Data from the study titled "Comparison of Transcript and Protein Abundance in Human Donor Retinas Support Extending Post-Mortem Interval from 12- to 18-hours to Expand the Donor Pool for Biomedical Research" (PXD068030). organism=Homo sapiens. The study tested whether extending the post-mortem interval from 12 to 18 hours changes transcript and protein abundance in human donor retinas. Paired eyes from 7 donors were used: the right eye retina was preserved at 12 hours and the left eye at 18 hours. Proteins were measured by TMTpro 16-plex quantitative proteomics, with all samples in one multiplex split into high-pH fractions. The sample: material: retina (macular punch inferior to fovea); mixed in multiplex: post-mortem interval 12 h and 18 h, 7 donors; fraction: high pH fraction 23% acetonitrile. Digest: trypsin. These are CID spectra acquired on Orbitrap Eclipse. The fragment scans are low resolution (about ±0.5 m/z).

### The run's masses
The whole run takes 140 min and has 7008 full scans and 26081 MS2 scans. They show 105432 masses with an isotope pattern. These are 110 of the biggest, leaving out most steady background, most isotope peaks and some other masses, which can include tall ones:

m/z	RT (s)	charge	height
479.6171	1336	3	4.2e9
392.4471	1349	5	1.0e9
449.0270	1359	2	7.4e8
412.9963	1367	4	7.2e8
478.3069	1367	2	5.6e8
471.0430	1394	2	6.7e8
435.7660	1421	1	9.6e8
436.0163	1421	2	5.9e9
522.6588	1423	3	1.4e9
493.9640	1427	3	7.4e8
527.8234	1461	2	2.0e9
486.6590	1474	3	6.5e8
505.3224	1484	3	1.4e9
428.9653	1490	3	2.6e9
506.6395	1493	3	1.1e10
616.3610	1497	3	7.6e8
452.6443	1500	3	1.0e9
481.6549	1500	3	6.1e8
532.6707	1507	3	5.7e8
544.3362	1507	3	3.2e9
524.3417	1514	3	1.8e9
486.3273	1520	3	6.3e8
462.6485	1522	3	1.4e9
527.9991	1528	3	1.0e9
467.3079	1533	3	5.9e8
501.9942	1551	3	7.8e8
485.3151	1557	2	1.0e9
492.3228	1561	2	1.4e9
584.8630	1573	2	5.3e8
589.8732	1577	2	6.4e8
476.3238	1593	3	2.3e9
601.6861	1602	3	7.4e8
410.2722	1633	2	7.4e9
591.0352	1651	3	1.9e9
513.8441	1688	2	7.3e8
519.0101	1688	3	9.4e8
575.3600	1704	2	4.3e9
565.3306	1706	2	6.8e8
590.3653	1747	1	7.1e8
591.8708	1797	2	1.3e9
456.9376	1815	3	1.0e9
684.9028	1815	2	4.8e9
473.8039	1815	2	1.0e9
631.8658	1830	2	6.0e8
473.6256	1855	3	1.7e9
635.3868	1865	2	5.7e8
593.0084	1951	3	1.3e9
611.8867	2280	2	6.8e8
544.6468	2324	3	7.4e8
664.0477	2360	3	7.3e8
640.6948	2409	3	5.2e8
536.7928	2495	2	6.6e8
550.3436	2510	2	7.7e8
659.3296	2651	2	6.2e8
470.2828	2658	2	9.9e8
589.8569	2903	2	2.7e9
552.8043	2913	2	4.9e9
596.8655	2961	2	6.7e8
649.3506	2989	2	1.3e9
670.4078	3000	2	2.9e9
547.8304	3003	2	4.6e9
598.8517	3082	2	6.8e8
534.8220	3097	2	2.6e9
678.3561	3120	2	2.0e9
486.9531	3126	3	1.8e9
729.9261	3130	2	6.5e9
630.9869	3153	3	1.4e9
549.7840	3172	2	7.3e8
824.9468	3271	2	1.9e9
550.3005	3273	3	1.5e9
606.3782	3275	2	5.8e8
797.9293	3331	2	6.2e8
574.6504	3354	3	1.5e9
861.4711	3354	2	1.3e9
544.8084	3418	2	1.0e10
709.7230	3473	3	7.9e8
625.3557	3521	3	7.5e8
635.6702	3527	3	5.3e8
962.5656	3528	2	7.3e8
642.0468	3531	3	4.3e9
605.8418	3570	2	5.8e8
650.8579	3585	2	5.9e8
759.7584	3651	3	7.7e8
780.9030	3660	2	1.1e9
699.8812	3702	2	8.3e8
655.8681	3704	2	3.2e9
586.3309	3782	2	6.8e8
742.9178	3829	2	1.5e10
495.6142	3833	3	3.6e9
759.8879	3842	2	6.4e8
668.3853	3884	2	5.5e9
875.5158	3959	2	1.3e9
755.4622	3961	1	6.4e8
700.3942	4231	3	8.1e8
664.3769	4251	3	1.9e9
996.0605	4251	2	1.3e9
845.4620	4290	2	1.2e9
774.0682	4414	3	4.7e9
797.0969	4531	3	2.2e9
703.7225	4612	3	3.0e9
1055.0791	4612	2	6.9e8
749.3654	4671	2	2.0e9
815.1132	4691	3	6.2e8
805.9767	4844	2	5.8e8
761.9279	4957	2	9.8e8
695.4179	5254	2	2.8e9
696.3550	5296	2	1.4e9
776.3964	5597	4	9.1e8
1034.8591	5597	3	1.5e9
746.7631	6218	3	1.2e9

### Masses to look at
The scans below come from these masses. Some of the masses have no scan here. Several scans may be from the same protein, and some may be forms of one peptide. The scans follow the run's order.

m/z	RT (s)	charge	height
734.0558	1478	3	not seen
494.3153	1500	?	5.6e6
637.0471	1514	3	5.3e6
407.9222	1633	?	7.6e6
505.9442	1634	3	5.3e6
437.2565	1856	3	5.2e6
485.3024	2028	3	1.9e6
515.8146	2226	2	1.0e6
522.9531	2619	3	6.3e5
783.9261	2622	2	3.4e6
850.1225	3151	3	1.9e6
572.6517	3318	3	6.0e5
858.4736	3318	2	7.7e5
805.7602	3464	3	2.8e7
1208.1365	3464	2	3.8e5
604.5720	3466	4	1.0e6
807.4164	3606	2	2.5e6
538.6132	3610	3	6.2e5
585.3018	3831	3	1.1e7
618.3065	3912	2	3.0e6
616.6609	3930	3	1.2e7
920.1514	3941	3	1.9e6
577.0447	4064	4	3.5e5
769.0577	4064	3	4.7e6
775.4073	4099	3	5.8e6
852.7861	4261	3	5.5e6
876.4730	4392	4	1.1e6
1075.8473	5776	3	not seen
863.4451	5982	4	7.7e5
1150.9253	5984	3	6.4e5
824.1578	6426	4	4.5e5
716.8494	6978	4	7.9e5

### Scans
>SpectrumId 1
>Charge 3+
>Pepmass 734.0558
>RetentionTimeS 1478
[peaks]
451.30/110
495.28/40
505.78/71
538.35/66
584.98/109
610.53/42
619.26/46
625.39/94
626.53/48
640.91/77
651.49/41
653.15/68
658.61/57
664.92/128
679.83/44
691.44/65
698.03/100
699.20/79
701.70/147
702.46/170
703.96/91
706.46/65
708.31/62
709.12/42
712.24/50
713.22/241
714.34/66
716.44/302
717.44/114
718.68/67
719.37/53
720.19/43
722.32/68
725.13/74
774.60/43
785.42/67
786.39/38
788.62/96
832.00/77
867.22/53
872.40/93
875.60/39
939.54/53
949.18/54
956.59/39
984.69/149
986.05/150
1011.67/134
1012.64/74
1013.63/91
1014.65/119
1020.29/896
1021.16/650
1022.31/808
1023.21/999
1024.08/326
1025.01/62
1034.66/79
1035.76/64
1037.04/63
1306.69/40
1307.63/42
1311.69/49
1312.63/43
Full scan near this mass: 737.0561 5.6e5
Fragment annotation: 451.30 [y(1)], 538.35 [y(2)], 584.98 [b(6)^2], 625.39 [y(3)], 626.53 [y(3) 13C], 664.92 [b(7)^2], 703.96 [y(10)^2], 785.42 [y(4)], 786.39 [y(4) 13C], 788.62 [b(9)^2], 832.00 [b(10)^2], 872.40 [y(5)], 875.60 [b(11)^2]
Candidates, best first:
#1 (+304.21)-K(+304.21)GSEGTC(+57.02)SC(+57.02)SSK(+304.21) 0.90
Source protein: Retinal-specific phospholipid-transporting ATPase ABCA4 (ABCA4, P78363)

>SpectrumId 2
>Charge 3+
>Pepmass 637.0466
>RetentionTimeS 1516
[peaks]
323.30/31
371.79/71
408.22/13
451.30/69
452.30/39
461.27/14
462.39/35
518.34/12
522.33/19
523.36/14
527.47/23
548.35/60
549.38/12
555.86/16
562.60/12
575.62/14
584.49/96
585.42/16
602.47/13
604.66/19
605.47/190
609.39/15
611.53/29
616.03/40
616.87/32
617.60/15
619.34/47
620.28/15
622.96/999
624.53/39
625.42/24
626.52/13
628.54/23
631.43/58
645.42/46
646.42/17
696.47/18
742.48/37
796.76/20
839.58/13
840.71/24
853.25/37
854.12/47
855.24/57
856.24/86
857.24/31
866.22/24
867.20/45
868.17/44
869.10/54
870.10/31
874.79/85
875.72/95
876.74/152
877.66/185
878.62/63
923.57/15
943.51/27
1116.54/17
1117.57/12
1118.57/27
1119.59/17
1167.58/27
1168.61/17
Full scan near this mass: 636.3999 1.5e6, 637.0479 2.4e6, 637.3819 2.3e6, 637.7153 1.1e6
Fragment annotation: 323.30 [y(3)^2], 371.79 [y(4)^2], 451.30 [y(1)], 527.47 [b(7)^2], 548.35 [y(2)], 549.38 [y(2) 13C], 584.49 [b(9)^2], 645.42 [y(3)], 646.42 [y(3) 13C], 742.48 [y(4)], 943.51 [y(7)], 1167.58 [b(9)], 1168.61 [b(9) 13C]
Candidates, best first:
#1 (+304.21)-RGPPPR(+0.98)SGGPPPK(+304.21) 0.50
#2 (+304.21)-R(+0.98)GPPPRSGGPPPK(+304.21) 0.35
Localization is not certain.
Source protein: RNA-binding motif protein, X chromosome (RBMX, P38159)

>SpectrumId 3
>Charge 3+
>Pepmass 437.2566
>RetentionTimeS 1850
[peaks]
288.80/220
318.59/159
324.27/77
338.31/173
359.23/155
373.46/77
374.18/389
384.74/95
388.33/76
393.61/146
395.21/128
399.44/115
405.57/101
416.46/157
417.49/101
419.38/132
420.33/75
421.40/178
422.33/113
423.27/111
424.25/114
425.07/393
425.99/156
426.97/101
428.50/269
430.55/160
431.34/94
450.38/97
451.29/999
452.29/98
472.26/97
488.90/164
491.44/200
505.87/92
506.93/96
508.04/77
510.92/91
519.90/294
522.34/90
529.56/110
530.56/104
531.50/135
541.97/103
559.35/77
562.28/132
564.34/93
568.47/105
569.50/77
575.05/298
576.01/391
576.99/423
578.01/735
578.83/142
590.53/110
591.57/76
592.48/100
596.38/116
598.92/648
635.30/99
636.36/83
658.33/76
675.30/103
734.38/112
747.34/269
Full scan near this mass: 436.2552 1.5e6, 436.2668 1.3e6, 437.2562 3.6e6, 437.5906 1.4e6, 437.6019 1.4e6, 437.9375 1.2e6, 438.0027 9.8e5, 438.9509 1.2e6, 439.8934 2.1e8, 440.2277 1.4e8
Fragment annotation: 359.23 [y(3)], 425.07 [y(7)^2], 472.26 [y(4)], 519.90 [b(6)^2], 568.47 [b(7)^2], 635.30 [y(5)], 658.33 [b(3)-NH3], 675.30 [b(3)], 734.38 [y(6)]
Candidates, best first:
#1 (+304.21)-RDVYLSPR 0.99
Source protein: RNA-binding motif protein, X chromosome (RBMX, P38159) (or a close relative)

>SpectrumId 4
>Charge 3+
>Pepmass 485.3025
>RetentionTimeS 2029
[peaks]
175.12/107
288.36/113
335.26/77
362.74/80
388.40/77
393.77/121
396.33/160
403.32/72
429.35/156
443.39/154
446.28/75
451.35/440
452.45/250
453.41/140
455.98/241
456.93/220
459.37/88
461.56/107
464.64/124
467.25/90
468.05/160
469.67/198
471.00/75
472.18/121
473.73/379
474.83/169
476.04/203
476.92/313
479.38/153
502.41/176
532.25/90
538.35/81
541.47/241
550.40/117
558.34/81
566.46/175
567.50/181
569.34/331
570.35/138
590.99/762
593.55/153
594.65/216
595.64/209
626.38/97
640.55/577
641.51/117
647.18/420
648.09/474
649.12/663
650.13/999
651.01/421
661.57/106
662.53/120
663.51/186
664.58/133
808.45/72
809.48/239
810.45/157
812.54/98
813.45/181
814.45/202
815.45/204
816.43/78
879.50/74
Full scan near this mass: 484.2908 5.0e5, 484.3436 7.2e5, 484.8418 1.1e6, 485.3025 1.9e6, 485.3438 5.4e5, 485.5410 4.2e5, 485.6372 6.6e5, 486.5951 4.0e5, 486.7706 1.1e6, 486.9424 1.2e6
Fragment annotation: 175.12 [y(1)], 288.36 [b(2)^2], 393.77 [b(4)^2], 443.39 [b(5)^2], 472.18 [y(4)], 479.38 [prec-H2O^3], 541.47 [b(7)^2], 558.34 [b(2)-NH3], 569.34 [y(5)], 570.35 [y(5) 13C], 590.99 [b(8)^2], 640.55 [b(9)^2], 879.50 [y(8)]
Candidates, best first:
#1 (+304.21)-RNPNVPVVVR 0.99
Source protein: Pleckstrin homology domain-containing family A member 7 (PLEKHA7, Q6IQ23)

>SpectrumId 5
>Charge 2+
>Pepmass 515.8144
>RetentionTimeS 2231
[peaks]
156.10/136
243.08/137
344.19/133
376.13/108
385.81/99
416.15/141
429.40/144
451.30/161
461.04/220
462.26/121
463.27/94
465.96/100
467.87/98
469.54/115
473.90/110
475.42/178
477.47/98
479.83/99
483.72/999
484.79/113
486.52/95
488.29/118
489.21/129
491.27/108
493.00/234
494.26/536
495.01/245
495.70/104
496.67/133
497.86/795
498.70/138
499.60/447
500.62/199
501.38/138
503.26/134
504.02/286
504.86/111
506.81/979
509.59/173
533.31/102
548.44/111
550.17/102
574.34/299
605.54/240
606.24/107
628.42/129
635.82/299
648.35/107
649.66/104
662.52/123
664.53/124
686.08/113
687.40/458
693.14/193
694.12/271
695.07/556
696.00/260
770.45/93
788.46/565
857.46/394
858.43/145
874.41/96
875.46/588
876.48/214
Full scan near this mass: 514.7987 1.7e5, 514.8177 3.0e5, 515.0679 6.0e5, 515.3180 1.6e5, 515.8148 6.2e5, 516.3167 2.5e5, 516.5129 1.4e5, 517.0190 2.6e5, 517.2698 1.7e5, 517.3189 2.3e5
Fragment annotation: 156.10 [y(1)], 243.08 [y(2)], 344.19 [y(3)], 376.13 [b(1)], 506.81 [prec-H2O^2], 574.34 [b(3)], 687.40 [b(4)], 770.45 [b(5)-H2O], 788.46 [b(5)], 857.46 [b(6)-H2O], 858.43 [b(6)-H2O 13C], 875.46 [b(6)], 876.48 [b(6) 13C]
Candidates, best first:
#1 (+304.21)-AVVLTSH 0.99
Source protein: Retinal-specific phospholipid-transporting ATPase ABCA4 (ABCA4, P78363)

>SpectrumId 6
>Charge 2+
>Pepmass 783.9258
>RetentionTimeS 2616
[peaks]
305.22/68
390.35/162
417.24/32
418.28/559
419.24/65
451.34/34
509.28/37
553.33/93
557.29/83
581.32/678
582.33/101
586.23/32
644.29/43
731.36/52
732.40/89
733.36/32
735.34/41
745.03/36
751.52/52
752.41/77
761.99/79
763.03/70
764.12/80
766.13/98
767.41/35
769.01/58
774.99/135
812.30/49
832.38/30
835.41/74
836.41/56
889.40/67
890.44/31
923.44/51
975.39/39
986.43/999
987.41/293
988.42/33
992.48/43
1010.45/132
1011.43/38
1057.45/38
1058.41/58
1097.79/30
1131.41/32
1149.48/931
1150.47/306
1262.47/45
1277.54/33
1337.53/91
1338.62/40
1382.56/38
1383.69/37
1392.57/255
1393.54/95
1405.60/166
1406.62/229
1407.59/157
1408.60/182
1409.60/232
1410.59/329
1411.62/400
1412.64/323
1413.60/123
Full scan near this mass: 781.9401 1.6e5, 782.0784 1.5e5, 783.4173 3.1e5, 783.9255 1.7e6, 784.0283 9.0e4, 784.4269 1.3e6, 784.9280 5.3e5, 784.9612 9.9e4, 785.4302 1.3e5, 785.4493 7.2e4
Fragment annotation: 390.35 [a(1)], 418.28 [b(1)], 419.24 [b(1) 13C], 553.33 [a(2)], 557.29 [y(5)], 581.32 [b(2)], 582.33 [b(2) 13C], 644.29 [y(6)], 731.36 [y(7)], 735.34 [b(4)], 774.99 [prec-H2O^2], 832.38 [y(8)], 836.41 [b(5)], 889.40 [y(9)], 890.44 [y(9) 13C], 923.44 [b(6)], 986.43 [y(10)], 987.41 [y(10) 13C], 992.48 [b(7)-H2O], 1010.45 [b(7)], 1011.43 [b(7) 13C], 1131.41 [y(11)-H2O], 1149.48 [y(11)], 1150.47 [y(11) 13C], 1277.54 [b(10)], 1392.57 [b(11)], 1393.54 [b(11) 13C]
Candidates, best first:
#1 (+304.21)-IYPGTSSPAVDR 0.99
Source protein: Retinal-specific phospholipid-transporting ATPase ABCA4 (ABCA4, P78363)

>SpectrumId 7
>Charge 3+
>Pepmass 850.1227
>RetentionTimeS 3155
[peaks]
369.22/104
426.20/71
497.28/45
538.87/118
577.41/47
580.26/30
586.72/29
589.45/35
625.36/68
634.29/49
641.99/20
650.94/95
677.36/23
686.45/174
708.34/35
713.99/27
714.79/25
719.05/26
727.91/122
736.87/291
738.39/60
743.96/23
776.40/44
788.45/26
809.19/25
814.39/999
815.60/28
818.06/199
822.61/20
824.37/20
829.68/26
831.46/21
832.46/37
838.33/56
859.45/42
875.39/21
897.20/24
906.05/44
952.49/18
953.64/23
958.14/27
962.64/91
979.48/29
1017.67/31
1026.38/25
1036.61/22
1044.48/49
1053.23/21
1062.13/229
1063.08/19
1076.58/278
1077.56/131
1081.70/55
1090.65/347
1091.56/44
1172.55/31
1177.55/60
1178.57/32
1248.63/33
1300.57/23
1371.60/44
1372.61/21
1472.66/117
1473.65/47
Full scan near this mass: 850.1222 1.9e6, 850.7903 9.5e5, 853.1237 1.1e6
Fragment annotation: 369.22 [y(3)], 426.20 [y(4)], 497.28 [y(5)], 538.87 [y(11)^2], 577.41 [b(4)], 589.45 [y(12)^2], 634.29 [b(5)], 650.94 [b(12)^2], 677.36 [b(13)-H2O^2], 686.45 [b(13)^2], 727.91 [b(14)-H2O^2], 736.87 [b(14)^2], 738.39 [y(7)], 776.40 [b(15)-H2O^2], 788.45 [b(7)], 814.39 [b(16)^2], 831.46 [a(8)], 859.45 [b(8)], 906.05 [b(18)^2], 958.14 [y(20)^2], 962.64 [b(19)^2], 979.48 [y(10)], 1044.48 [b(10)], 1062.13 [b(21)^2], 1076.58 [y(11)], 1077.56 [y(11) 13C], 1090.65 [b(22)^2], 1172.55 [b(11)], 1177.55 [y(12)], 1248.63 [y(13)], 1300.57 [b(12)], 1371.60 [b(13)], 1372.61 [b(13) 13C], 1472.66 [b(14)], 1473.65 [b(14) 13C]
Candidates, best first:
#1 (+304.21)-GAGSGPGAGQQQATPGALLQAGPPR 0.99
Source protein: U5 small nuclear ribonucleoprotein 40 kDa protein (SNRNP40, Q96DI7)

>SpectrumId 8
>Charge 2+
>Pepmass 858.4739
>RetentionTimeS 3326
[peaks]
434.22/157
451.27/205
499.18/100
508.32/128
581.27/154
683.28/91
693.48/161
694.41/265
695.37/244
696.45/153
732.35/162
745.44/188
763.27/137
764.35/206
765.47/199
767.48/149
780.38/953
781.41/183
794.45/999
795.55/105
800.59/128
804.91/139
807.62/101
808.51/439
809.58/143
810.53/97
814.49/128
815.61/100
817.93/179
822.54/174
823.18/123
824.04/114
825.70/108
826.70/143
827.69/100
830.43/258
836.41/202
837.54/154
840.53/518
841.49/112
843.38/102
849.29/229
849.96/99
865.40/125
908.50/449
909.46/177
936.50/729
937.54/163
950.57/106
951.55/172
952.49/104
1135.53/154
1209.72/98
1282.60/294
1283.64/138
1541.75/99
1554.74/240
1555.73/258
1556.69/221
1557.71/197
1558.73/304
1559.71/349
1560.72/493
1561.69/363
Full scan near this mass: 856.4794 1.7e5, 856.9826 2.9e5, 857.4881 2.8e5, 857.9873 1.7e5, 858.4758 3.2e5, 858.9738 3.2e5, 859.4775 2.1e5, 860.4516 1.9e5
Fragment annotation: 434.22 [b(1)], 499.18 [y(5)], 581.27 [b(2)], 683.28 [y(7)], 695.37 [b(4)], 780.38 [y(8)], 781.41 [y(8) 13C], 808.51 [b(5)], 809.58 [b(5) 13C], 865.40 [b(6)], 908.50 [y(10)], 909.46 [y(10) 13C], 936.50 [b(7)], 937.54 [b(7) 13C], 1135.53 [y(13)], 1282.60 [y(14)], 1283.64 [y(14) 13C], 1541.75 [b(14)]
Candidates, best first:
#1 (+304.21)-EFGGIGAPPSPGVAR 0.99
Source protein: Synaptojanin-1 (SYNJ1, O43426)

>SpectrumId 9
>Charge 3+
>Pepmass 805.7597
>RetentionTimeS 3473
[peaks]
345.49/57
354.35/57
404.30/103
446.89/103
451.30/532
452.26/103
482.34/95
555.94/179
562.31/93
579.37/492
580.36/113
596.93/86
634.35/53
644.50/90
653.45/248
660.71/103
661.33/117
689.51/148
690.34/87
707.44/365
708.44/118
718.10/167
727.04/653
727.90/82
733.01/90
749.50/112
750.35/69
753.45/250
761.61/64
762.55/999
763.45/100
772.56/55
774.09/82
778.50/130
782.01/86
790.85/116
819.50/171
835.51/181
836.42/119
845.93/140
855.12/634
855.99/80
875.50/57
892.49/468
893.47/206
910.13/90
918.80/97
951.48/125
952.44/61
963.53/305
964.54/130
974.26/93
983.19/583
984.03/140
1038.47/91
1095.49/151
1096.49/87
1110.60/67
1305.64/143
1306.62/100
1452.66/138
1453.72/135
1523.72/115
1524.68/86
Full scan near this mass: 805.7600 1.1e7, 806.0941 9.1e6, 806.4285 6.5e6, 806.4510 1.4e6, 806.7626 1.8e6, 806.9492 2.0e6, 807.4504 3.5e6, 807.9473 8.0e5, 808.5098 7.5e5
Fragment annotation: 354.35 [y(3)^2], 404.30 [b(1)], 446.89 [y(6)^2], 451.30 [y(1)], 452.26 [y(1) 13C], 482.34 [y(7)^2], 555.94 [y(8)^2], 562.31 [y(2)-NH3], 579.37 [y(2)], 580.36 [y(2) 13C], 596.93 [b(9)^2], 634.35 [b(3)], 644.50 [b(10)-H2O^2], 653.45 [b(10)^2], 661.33 [y(10)^2], 689.51 [y(11)^2], 707.44 [y(3)], 708.44 [y(3) 13C], 727.04 [b(11)^2], 733.01 [y(12)^2], 749.50 [b(4)], 750.35 [b(4) 13C], 753.45 [b(12)-H2O^2], 762.55 [b(12)^2], 778.50 [y(4)], 790.85 [b(13)^2 or y(13)^2], 819.50 [b(14)^2], 835.51 [y(5)], 845.93 [b(15)-H2O^2], 855.12 [b(15)^2], 875.50 [y(6)-NH3], 892.49 [y(6)], 893.47 [y(6) 13C], 910.13 [b(16)-H2O^2], 918.80 [b(16)^2], 951.48 [b(6)], 952.44 [b(6) 13C], 963.53 [y(7)], 964.54 [y(7) 13C], 983.19 [b(17)^2], 1038.47 [b(7)], 1095.49 [b(8)], 1096.49 [b(8) 13C], 1110.60 [y(8)], 1305.64 [b(10)], 1306.62 [b(10) 13C], 1452.66 [b(11)], 1453.72 [b(11) 13C], 1523.72 [b(12)], 1524.68 [b(12) 13C]
Candidates, best first:
#1 (+304.21)-VTEDSDSGPLFAGGAQQK(+304.21) 0.99
Source protein: Retinal-specific phospholipid-transporting ATPase ABCA4 (ABCA4, P78363)

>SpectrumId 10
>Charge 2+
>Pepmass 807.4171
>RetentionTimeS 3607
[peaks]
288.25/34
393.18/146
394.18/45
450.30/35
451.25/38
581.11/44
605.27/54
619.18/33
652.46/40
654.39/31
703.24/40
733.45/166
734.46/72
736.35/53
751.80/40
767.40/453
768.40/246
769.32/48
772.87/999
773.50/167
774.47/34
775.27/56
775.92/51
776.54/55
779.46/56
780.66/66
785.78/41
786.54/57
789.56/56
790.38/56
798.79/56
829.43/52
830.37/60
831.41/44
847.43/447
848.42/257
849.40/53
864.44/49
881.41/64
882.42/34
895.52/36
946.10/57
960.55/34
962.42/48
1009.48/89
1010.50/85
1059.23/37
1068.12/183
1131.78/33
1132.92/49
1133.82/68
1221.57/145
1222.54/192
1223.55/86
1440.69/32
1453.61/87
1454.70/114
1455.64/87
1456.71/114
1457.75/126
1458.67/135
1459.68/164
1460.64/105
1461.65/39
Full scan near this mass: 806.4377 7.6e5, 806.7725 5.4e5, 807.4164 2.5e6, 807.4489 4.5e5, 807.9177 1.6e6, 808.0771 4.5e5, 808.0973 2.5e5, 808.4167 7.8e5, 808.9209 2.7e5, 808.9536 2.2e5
Fragment annotation: 393.18 [y(3)], 394.18 [y(3) 13C], 605.27 [y(5)], 652.46 [b(3)], 767.40 [b(4)], 768.40 [b(4) 13C], 829.43 [y(7)-H2O], 830.37 [y(7)-NH3], 847.43 [y(7)], 848.42 [y(7) 13C], 895.52 [b(5)], 962.42 [y(8)], 1009.48 [b(6)], 1221.57 [b(8)], 1222.54 [y(10)], 1223.55 [y(10) 13C]
Candidates, best first:
#1 (+304.21)-SFLDQNPDFAR 0.99
Source protein: Rod cGMP-specific 3',5'-cyclic phosphodiesterase subunit beta (PDE6B, P35913)

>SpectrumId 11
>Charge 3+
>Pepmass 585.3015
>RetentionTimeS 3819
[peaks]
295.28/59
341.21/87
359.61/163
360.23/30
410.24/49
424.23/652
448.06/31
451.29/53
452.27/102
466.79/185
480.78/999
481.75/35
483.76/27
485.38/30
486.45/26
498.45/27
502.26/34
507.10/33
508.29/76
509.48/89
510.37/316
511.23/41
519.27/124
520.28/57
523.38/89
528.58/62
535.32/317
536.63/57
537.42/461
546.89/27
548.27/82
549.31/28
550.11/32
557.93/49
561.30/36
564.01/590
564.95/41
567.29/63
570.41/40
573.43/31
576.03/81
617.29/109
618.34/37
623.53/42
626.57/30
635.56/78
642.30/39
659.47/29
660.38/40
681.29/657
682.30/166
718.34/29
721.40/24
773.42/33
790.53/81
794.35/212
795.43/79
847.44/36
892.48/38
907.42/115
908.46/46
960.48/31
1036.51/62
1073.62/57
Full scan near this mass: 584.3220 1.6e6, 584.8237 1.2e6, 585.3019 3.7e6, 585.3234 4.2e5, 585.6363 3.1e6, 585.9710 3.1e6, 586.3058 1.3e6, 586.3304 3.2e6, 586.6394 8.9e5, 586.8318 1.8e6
Fragment annotation: 341.21 [y(5)^2], 359.61 [b(3)^2], 424.23 [a(1) or b(4)^2], 452.27 [b(1)], 480.78 [b(5)^2], 537.42 [b(6)^2], 561.30 [a(2)], 659.47 [b(8)^2], 681.29 [y(5)], 682.30 [y(5) 13C], 718.34 [b(3)], 790.53 [b(10)^2], 794.35 [y(6)], 795.43 [y(6) 13C], 847.44 [b(4)], 907.42 [y(7)], 908.46 [y(7) 13C], 960.48 [b(5)], 1036.51 [y(8)], 1073.62 [b(6)]
Candidates, best first:
#1 (+304.21)-FHEEILPM(+15.99)FDR 0.99
Source protein: Rod cGMP-specific 3',5'-cyclic phosphodiesterase subunit beta (PDE6B, P35913)

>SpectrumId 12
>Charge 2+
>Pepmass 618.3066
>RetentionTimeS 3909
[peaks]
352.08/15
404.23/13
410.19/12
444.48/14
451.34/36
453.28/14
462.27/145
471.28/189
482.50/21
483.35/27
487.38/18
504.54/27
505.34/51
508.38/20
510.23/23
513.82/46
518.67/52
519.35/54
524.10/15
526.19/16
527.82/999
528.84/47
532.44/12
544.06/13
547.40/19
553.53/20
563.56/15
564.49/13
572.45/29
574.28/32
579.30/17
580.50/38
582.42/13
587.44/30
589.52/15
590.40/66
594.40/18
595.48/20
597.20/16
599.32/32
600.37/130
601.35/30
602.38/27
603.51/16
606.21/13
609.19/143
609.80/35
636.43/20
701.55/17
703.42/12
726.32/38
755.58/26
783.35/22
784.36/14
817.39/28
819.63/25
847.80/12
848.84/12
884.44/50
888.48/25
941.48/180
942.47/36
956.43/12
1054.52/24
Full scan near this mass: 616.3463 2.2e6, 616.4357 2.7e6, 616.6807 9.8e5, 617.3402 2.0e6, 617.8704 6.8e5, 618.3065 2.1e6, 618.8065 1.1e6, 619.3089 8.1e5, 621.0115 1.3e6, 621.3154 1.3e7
Fragment annotation: 510.23 [y(5)], 609.19 [prec-H2O^2], 726.32 [b(3)], 783.35 [b(4)], 784.36 [b(4) 13C], 817.39 [y(7)], 884.44 [b(5)], 941.48 [b(6)], 942.47 [b(6) 13C], 1054.52 [b(7)]
Candidates, best first:
#1 (+304.21)-NC(+57.02)FGTGLY 0.90
Source protein: Retinal-specific phospholipid-transporting ATPase ABCA4 (ABCA4, P78363)

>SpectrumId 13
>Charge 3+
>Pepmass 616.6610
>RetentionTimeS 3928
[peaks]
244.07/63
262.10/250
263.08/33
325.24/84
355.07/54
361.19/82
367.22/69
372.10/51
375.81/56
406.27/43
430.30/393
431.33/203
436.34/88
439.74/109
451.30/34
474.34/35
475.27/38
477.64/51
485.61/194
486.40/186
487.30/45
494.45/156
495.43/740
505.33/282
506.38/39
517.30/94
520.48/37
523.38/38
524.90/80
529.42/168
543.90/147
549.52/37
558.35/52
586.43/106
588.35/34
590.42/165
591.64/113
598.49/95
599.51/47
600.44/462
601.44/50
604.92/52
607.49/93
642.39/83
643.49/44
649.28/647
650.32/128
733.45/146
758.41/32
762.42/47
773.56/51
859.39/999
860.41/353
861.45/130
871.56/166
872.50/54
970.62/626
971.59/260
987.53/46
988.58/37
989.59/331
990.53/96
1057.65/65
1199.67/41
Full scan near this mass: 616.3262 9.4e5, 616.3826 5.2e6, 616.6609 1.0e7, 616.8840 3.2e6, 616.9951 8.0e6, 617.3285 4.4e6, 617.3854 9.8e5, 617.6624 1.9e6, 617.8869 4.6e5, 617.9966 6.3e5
Fragment annotation: 325.24 [y(5)^2], 406.27 [b(1)], 430.30 [y(7)^2], 494.45 [y(8)^2], 495.43 [b(6)^2], 505.33 [b(2)], 506.38 [b(2) 13C], 543.90 [b(7)^2], 558.35 [y(9)^2], 590.42 [a(3)], 600.44 [b(8)^2 or b(3)-H2O], 649.28 [y(5)], 650.32 [y(5) 13C], 733.45 [b(4)], 762.42 [y(6)], 859.39 [y(7)], 860.41 [y(7) 13C], 987.53 [y(8)], 988.58 [y(8) 13C], 989.59 [b(6)], 990.53 [b(6) 13C], 1199.67 [b(8)]
Candidates, best first:
#1 (+304.21)-TVLDQQPIPMMDR 0.99
Source protein: Rod cGMP-specific 3',5'-cyclic phosphodiesterase subunit beta (PDE6B, P35913)

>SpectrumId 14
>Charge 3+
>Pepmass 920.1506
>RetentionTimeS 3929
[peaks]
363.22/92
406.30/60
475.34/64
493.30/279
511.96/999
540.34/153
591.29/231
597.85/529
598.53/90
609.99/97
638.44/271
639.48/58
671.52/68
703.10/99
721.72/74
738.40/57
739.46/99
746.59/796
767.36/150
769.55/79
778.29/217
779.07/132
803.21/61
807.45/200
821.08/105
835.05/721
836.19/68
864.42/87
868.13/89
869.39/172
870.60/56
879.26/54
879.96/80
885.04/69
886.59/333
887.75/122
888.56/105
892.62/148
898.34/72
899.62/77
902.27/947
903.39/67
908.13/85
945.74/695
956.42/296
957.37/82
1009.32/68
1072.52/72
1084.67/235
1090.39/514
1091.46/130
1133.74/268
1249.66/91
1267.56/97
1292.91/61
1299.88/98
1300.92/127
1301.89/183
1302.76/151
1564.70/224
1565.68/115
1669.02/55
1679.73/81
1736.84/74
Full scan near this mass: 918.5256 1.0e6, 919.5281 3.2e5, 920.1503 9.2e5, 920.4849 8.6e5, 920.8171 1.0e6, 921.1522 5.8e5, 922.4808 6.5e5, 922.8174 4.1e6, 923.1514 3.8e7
Fragment annotation: 363.22 [y(6)^2], 406.30 [b(1)], 475.34 [b(2)-H2O], 493.30 [b(2)], 511.96 [y(9)^2], 609.99 [y(11)^2], 638.44 [y(12)^2], 703.10 [y(13)^2], 746.59 [y(14)^2], 803.21 [y(15)^2], 869.39 [b(5)], 902.27 [y(17)^2], 945.74 [y(18)^2], 956.42 [b(6)], 957.37 [b(6) 13C], 1133.74 [y(21)^2], 1267.56 [b(9)], 1292.91 [b(22)^2], 1736.84 [b(14)]
Candidates, best first:
#1 (+304.21)-TSPC(+47.98)QSPTISEGPVPSLPIRPSR 0.90
Source protein: Synaptojanin-1 (SYNJ1, O43426)

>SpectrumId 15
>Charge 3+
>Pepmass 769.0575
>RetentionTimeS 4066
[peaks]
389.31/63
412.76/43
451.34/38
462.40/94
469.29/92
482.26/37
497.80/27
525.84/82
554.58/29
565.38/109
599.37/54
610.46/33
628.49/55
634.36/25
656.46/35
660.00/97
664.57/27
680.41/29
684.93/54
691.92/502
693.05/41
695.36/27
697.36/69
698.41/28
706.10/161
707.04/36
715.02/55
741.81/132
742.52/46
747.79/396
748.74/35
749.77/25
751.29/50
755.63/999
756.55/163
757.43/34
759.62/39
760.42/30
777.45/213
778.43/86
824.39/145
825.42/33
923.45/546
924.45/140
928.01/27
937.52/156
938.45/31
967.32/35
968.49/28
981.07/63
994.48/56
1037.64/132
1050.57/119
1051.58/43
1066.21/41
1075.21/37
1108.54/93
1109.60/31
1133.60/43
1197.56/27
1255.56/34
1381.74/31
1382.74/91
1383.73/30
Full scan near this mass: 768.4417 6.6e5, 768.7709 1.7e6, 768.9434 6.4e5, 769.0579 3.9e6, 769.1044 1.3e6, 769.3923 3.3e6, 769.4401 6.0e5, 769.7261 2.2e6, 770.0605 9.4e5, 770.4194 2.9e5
Fragment annotation: 462.40 [y(8)^2], 469.29 [b(5)^2], 482.26 [y(4)], 497.80 [y(9)^2], 525.84 [b(6)^2], 610.46 [y(5)], 628.49 [y(11)^2], 656.46 [b(8)^2], 680.41 [y(6)-NH3], 684.93 [y(12)^2], 691.92 [b(9)^2], 695.36 [b(3)], 697.36 [y(6)], 698.41 [y(6) 13C], 741.81 [y(13)^2], 824.39 [b(4)], 825.42 [b(4) 13C], 923.45 [y(8)], 924.45 [y(8) 13C], 937.52 [b(5)], 938.45 [b(5) 13C], 981.07 [b(14)^2], 994.48 [y(9)], 1037.64 [b(15)^2], 1050.57 [b(6)], 1051.58 [b(6) 13C], 1066.21 [b(16)^2], 1108.54 [y(10)], 1109.60 [y(10) 13C], 1197.56 [b(7)], 1255.56 [y(11)], 1382.74 [b(9)], 1383.73 [b(9) 13C]
Candidates, best first:
#1 (+304.21)-DFQELLM(+15.99)NAPESQHLGR 0.99
Source protein: Retinal-specific phospholipid-transporting ATPase ABCA4 (ABCA4, P78363)

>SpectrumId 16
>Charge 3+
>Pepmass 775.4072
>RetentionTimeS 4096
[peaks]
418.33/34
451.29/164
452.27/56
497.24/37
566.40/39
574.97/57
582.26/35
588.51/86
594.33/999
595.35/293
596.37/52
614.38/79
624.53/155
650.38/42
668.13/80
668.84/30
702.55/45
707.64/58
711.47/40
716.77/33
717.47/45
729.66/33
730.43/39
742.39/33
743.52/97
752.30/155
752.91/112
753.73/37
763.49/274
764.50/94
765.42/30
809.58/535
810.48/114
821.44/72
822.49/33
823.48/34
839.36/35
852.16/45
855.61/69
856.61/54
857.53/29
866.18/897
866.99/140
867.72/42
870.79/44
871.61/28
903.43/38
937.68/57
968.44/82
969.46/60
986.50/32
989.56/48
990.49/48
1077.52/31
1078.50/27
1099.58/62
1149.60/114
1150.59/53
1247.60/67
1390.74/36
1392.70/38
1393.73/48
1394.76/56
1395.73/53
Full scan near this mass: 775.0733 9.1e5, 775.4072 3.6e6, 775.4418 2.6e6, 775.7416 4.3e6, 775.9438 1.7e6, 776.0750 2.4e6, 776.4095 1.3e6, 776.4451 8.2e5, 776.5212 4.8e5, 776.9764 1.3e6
Fragment annotation: 418.33 [b(1)], 497.24 [y(4)], 588.51 [y(12)^2], 594.33 [y(5)], 595.35 [y(5) 13C], 650.38 [b(3)], 743.52 [b(11)-H2O^2], 752.30 [b(11)^2], 763.49 [b(4)], 764.50 [y(7)], 765.42 [y(7) 13C], 809.58 [b(13)^2], 821.44 [y(8)], 822.49 [y(8) 13C], 866.18 [b(14)^2], 903.43 [y(17)^2], 989.56 [b(6)], 1149.60 [b(7)], 1150.59 [b(7) 13C]
Candidates, best first:
#1 (+304.21)-LTMLPEC(+57.02)PEGAGGLPPPQR 0.99
Source protein: Retinal-specific phospholipid-transporting ATPase ABCA4 (ABCA4, P78363)

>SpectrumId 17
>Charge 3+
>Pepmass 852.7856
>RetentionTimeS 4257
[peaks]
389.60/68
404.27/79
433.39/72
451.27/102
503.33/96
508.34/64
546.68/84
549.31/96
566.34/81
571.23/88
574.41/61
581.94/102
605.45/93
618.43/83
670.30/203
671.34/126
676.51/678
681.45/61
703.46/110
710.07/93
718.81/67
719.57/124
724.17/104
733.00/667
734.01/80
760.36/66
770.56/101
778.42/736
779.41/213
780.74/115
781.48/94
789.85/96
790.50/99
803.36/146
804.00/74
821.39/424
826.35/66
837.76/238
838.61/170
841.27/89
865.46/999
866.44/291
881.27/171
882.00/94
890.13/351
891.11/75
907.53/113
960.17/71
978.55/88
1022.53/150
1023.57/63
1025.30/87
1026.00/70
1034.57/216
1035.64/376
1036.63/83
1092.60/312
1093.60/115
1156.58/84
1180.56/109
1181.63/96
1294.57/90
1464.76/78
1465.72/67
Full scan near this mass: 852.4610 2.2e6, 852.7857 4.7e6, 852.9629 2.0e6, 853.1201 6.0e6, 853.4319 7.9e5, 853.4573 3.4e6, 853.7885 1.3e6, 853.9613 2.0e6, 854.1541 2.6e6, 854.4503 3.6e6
Fragment annotation: 389.60 [y(4)^2], 404.27 [b(1)], 451.27 [y(1)], 503.33 [b(2)], 549.31 [y(2)-NH3], 566.34 [y(2)], 574.41 [b(3)], 581.94 [b(9)-H2O^2], 676.51 [b(11)^2], 681.45 [y(3)], 703.46 [b(4)], 733.00 [b(12)^2], 778.42 [y(4)], 779.41 [y(4) 13C], 789.85 [b(13)^2], 865.46 [y(5)], 866.44 [y(5) 13C], 890.13 [b(15)^2], 907.53 [b(6)], 978.55 [y(6)], 1022.53 [b(7)], 1023.57 [b(7) 13C], 1092.60 [y(7)], 1093.60 [y(7) 13C], 1180.56 [b(9)], 1181.63 [b(9) 13C], 1294.57 [b(10)], 1464.76 [b(12)], 1465.72 [b(12) 13C]
Candidates, best first:
#1 (+304.21)-VVAEGFDSANGINISPDDK(+304.21) 0.99
Source protein: Serum paraoxonase/arylesterase 2 (PON2, Q15165)

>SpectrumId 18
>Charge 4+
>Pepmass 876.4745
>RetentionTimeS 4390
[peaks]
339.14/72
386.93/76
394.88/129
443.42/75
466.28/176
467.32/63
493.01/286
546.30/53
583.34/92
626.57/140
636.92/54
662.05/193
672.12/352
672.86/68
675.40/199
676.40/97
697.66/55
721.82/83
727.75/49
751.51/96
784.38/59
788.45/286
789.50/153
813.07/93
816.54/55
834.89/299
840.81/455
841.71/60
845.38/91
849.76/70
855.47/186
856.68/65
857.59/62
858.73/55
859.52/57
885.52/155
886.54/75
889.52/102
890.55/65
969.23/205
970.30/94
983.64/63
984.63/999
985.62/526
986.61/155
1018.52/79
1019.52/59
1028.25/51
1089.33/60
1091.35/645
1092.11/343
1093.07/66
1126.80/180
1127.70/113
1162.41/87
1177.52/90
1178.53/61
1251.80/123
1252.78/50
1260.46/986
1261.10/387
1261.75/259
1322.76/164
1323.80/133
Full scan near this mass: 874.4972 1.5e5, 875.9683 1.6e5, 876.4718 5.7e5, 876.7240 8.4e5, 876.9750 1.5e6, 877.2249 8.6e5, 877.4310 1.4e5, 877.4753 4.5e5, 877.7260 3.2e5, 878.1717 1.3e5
Fragment annotation: 394.88 [y(7)^2], 466.28 [y(4)], 467.32 [y(4) 13C], 493.01 [b(6)^2], 546.30 [b(2)], 626.57 [b(9)^2], 662.05 [b(10)^2], 672.12 [y(12)^2], 675.40 [b(3)], 676.40 [b(3) 13C], 784.38 [y(14)^2], 788.45 [y(7)], 789.50 [y(7) 13C], 813.07 [y(15)^2], 885.52 [b(5)], 886.54 [b(5) 13C], 889.52 [y(8)], 890.55 [y(8) 13C], 969.23 [y(18)^2], 984.63 [b(6)], 985.62 [b(6) 13C], 1018.52 [y(9)], 1019.52 [y(9) 13C], 1091.35 [y(20)^2], 1126.80 [y(21)^2], 1162.41 [y(22)^2], 1251.80 [b(9)], 1252.78 [b(9) 13C], 1260.46 [y(24)^2], 1322.76 [b(10)], 1323.80 [b(10) 13C]
Candidates, best first:
#1 (+304.21)-LQEPLVPVAAPM(+15.99)PQSGPQPNLETPPQPPPR 0.99
Source protein: Synaptojanin-1 (SYNJ1, O43426)

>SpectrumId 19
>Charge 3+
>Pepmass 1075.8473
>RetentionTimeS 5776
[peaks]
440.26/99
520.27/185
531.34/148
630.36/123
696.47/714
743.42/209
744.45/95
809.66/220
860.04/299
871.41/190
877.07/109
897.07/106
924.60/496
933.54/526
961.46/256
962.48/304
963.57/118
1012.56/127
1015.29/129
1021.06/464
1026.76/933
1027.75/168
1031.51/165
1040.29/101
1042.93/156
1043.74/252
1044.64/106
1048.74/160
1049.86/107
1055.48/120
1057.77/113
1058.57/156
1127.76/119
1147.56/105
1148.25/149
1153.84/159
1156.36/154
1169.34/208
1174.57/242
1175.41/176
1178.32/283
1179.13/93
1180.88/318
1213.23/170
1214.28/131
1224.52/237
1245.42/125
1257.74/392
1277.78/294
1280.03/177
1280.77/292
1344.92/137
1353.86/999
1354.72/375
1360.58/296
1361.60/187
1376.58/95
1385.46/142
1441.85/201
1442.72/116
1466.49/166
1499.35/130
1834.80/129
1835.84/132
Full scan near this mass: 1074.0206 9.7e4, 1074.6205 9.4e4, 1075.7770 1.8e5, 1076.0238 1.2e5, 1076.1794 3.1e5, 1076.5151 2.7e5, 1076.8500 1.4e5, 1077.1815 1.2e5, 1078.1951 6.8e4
Fragment annotation: 440.26 [b(5)^2], 520.27 [y(4)], 696.47 [b(10)^2], 809.66 [b(12)^2], 860.04 [b(13)^2], 871.41 [y(7)], 924.60 [b(14)-H2O^2], 933.54 [b(14)^2], 1026.76 [b(15)^2], 1055.48 [y(9)-H2O], 1127.76 [b(17)^2], 1169.34 [b(18)-H2O^2], 1174.57 [y(10)], 1175.41 [y(10) 13C], 1178.32 [b(18)^2], 1277.78 [b(9)], 1280.03 [b(20)^2], 1344.92 [b(21)-H2O^2], 1353.86 [b(21)^2], 1360.58 [y(11)], 1361.60 [y(11) 13C], 1466.49 [b(23)^2], 1834.80 [y(15)], 1835.84 [y(15) 13C]
Candidates, best first:
#1 (+304.21)-HPPENIIDGNPETFWTTTGM(+15.99)FPQEF 0.99
Source protein: Intraflagellar transport protein 25 homolog (IFT25, Q9Y547)

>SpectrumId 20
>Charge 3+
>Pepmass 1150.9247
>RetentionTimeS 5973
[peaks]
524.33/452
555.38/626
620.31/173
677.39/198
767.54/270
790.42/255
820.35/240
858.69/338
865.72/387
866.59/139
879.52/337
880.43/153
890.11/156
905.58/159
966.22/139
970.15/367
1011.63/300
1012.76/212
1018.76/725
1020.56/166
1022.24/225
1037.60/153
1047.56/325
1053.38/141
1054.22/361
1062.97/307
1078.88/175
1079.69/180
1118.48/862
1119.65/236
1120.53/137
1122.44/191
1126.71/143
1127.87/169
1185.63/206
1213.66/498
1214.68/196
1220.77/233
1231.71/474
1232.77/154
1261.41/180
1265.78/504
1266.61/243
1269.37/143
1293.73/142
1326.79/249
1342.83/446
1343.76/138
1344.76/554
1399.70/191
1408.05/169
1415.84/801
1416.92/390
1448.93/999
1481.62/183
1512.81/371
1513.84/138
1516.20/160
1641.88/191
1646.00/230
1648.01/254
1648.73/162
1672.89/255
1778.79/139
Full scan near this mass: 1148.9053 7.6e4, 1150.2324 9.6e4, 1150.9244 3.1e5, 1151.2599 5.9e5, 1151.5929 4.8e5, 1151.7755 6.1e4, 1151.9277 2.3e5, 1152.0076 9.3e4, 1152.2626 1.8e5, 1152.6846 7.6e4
Fragment annotation: 524.33 [b(7)^2], 555.38 [y(5)], 620.31 [b(3)], 677.39 [b(4)], 767.54 [y(7)], 790.42 [b(5)], 890.11 [y(15)^2], 905.58 [b(14)^2], 970.15 [y(16)^2 or b(15)^2], 1011.63 [y(9)], 1012.76 [y(9) 13C], 1018.76 [y(17)^2], 1047.56 [b(7)], 1054.22 [y(18)^2], 1062.97 [b(16)^2], 1126.71 [y(10)], 1213.66 [y(11)], 1220.77 [b(19)^2], 1231.71 [b(9)], 1232.77 [b(9) 13C], 1326.79 [y(12)], 1342.83 [b(21)^2], 1344.76 [b(10)], 1415.84 [b(11)], 1416.92 [b(11) 13C], 1448.93 [b(23)^2], 1512.81 [y(13) or b(12)], 1516.20 [y(27)^2], 1641.88 [y(14)], 1672.89 [b(13)], 1778.79 [y(15)]
Candidates, best first:
#1 (+304.21)-DAEGLQELALAPC(+57.02)HEWLSDEDLVPVLAR 0.99
Source protein: F-box/LRR-repeat protein 15 (FBXL15, Q9H469)

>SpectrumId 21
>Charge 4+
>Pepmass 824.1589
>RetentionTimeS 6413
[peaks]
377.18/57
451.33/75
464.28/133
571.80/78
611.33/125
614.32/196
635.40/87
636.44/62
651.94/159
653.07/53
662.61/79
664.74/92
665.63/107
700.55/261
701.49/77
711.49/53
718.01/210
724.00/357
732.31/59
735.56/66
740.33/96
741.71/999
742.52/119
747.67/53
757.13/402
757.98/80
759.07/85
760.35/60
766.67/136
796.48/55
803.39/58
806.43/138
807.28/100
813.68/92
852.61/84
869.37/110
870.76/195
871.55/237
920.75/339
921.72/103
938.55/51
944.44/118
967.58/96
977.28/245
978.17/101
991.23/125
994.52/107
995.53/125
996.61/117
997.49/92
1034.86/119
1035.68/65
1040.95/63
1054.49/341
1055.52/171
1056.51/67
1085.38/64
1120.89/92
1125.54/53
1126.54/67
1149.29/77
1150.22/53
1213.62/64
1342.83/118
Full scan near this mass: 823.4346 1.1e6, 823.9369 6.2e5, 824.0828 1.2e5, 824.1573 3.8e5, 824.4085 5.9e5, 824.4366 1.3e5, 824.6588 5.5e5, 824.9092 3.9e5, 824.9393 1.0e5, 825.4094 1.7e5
Fragment annotation: 377.18 [y(3)], 464.28 [y(4)], 571.80 [b(7)^2], 611.33 [y(5)], 700.55 [b(9)^2], 740.33 [y(6)], 757.13 [b(10)^2], 813.68 [b(11)^2], 869.37 [y(7)], 920.75 [b(13)^2], 977.28 [b(14)^2], 1034.86 [b(15)^2], 1054.49 [y(9)], 1055.52 [y(9) 13C], 1085.38 [b(16)^2], 1120.89 [b(17)^2], 1149.29 [b(18)^2]
Candidates, best first:
#1 (+304.21)-HTEIDNQWAILDVLDTAGQEEFSAMR 0.99
Source protein: Ras-related protein M-Ras (MRAS, O14807)

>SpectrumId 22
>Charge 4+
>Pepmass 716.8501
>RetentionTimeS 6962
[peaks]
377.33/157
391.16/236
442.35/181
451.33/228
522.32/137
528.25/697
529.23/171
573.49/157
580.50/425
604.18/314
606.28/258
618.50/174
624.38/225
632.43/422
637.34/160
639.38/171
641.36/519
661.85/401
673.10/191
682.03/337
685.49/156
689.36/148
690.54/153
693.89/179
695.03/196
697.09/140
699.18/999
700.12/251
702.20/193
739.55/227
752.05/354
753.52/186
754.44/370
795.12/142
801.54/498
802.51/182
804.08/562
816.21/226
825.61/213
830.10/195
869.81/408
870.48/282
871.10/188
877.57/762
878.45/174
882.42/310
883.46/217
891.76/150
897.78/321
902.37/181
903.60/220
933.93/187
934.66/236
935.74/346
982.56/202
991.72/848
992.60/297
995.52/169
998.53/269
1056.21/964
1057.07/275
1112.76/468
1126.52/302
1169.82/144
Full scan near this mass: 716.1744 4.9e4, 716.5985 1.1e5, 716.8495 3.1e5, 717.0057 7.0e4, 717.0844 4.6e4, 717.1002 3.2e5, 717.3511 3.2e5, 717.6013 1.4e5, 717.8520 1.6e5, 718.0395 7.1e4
Fragment annotation: 391.16 [y(3)], 528.25 [y(4)], 529.23 [y(4) 13C], 580.50 [y(14)^3], 606.28 [b(3)], 632.43 [b(8)^2], 641.36 [y(5)], 661.85 [y(16)^3], 682.03 [b(9)^2], 739.55 [b(10)^2], 752.05 [y(12)^2], 754.44 [y(6)], 801.54 [y(13)^2], 804.08 [b(11)^2], 869.81 [y(14)^2], 877.57 [b(12)^2], 882.42 [b(5)], 883.46 [y(7)], 897.78 [b(20)^3], 933.93 [b(13)^2], 935.74 [y(15)^2], 982.56 [b(14)-H2O^2], 991.72 [b(14)^2], 995.52 [b(6)], 998.53 [y(8)], 1056.21 [b(15)^2], 1112.76 [b(16)^2], 1126.52 [b(7)]
Candidates, best first:
#1 (+304.21)-N(+0.98)GEFELMHVDEFIDELLHSER 0.95
Source protein: Pre-mRNA-splicing factor 38A (PRPF38A, Q8NAV1)

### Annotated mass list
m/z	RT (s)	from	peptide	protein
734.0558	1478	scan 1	(+304.21)-K(+304.21)GSEGTC(+57.02)SC(+57.02)SSK(+304.21)	ABCA4
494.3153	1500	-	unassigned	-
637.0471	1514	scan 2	(+304.21)-RGPPPR(+0.98)SGGPPPK(+304.21) (site uncertain)	RBMX
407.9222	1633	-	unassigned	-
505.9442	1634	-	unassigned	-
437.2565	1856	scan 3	(+304.21)-RDVYLSPR	RBMX (or a close relative)
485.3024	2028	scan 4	(+304.21)-RNPNVPVVVR	PLEKHA7
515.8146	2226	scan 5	(+304.21)-AVVLTSH	ABCA4
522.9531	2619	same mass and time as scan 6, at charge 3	(+304.21)-IYPGTSSPAVDR	ABCA4
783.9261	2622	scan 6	(+304.21)-IYPGTSSPAVDR	ABCA4
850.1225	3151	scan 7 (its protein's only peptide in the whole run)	(+304.21)-GAGSGPGAGQQQATPGALLQAGPPR	SNRNP40 (rests on one peptide)
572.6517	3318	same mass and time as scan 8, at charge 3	(+304.21)-EFGGIGAPPSPGVAR	SYNJ1
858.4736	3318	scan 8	(+304.21)-EFGGIGAPPSPGVAR	SYNJ1
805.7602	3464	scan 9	(+304.21)-VTEDSDSGPLFAGGAQQK(+304.21)	ABCA4
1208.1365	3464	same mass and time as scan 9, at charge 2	(+304.21)-VTEDSDSGPLFAGGAQQK(+304.21)	ABCA4
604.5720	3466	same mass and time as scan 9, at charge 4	(+304.21)-VTEDSDSGPLFAGGAQQK(+304.21)	ABCA4
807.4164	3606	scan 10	(+304.21)-SFLDQNPDFAR	PDE6B
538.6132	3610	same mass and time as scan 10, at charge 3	(+304.21)-SFLDQNPDFAR	PDE6B
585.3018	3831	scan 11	(+304.21)-FHEEILPM(+15.99)FDR	PDE6B
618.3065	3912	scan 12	(+304.21)-NC(+57.02)FGTGLY	ABCA4
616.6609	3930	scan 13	(+304.21)-TVLDQQPIPMMDR	PDE6B
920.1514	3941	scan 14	(+304.21)-TSPC(+47.98)QSPTISEGPVPSLPIRPSR	SYNJ1
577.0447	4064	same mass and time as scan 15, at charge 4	(+304.21)-DFQELLM(+15.99)NAPESQHLGR	ABCA4
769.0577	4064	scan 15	(+304.21)-DFQELLM(+15.99)NAPESQHLGR	ABCA4
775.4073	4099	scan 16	(+304.21)-LTMLPEC(+57.02)PEGAGGLPPPQR	ABCA4
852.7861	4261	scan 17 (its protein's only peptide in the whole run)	(+304.21)-VVAEGFDSANGINISPDDK(+304.21)	PON2 (rests on one peptide)
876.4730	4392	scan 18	(+304.21)-LQEPLVPVAAPM(+15.99)PQSGPQPNLETPPQPPPR	SYNJ1
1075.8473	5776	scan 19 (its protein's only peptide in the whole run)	(+304.21)-HPPENIIDGNPETFWTTTGM(+15.99)FPQEF	IFT25 (rests on one peptide)
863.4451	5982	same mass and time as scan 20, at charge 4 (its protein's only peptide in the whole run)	(+304.21)-DAEGLQELALAPC(+57.02)HEWLSDEDLVPVLAR	FBXL15 (rests on one peptide)
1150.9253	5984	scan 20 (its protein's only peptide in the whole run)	(+304.21)-DAEGLQELALAPC(+57.02)HEWLSDEDLVPVLAR	FBXL15 (rests on one peptide)
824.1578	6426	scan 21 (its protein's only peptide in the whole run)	(+304.21)-HTEIDNQWAILDVLDTAGQEEFSAMR	MRAS (rests on one peptide)
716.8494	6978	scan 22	(+304.21)-N(+0.98)GEFELMHVDEFIDELLHSER	PRPF38A

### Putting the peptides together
- Scans 1, 5, 6, 9, 12, 15 and 16: 7 peptides of Retinal-specific phospholipid-transporting ATPase ABCA4 (ABCA4, P78363). These scans cover residues 108-124, 1149-1156, 1171-1182, 1276-1293, 1496-1514, 1946-1957 and 2122-2128 of its 2273 residues.
- Scans 2 and 3: 2 peptides of RNA-binding motif protein, X chromosome (RBMX, P38159). These scans cover residues 151-163 and 203-210 of its 391 residues. 1 of the peptides could also come from a close relative.
- Scans 8, 14 and 18: 3 peptides of Synaptojanin-1 (SYNJ1, O43426). These scans cover residues 1048-1070, 1141-1155 and 1260-1289 of its 1573 residues.
- Scans 10, 11 and 13: 3 peptides of Rod cGMP-specific 3',5'-cyclic phosphodiesterase subunit beta (PDE6B, P35913). These scans cover residues 10-20, 749-761 and 789-799 of its 854 residues.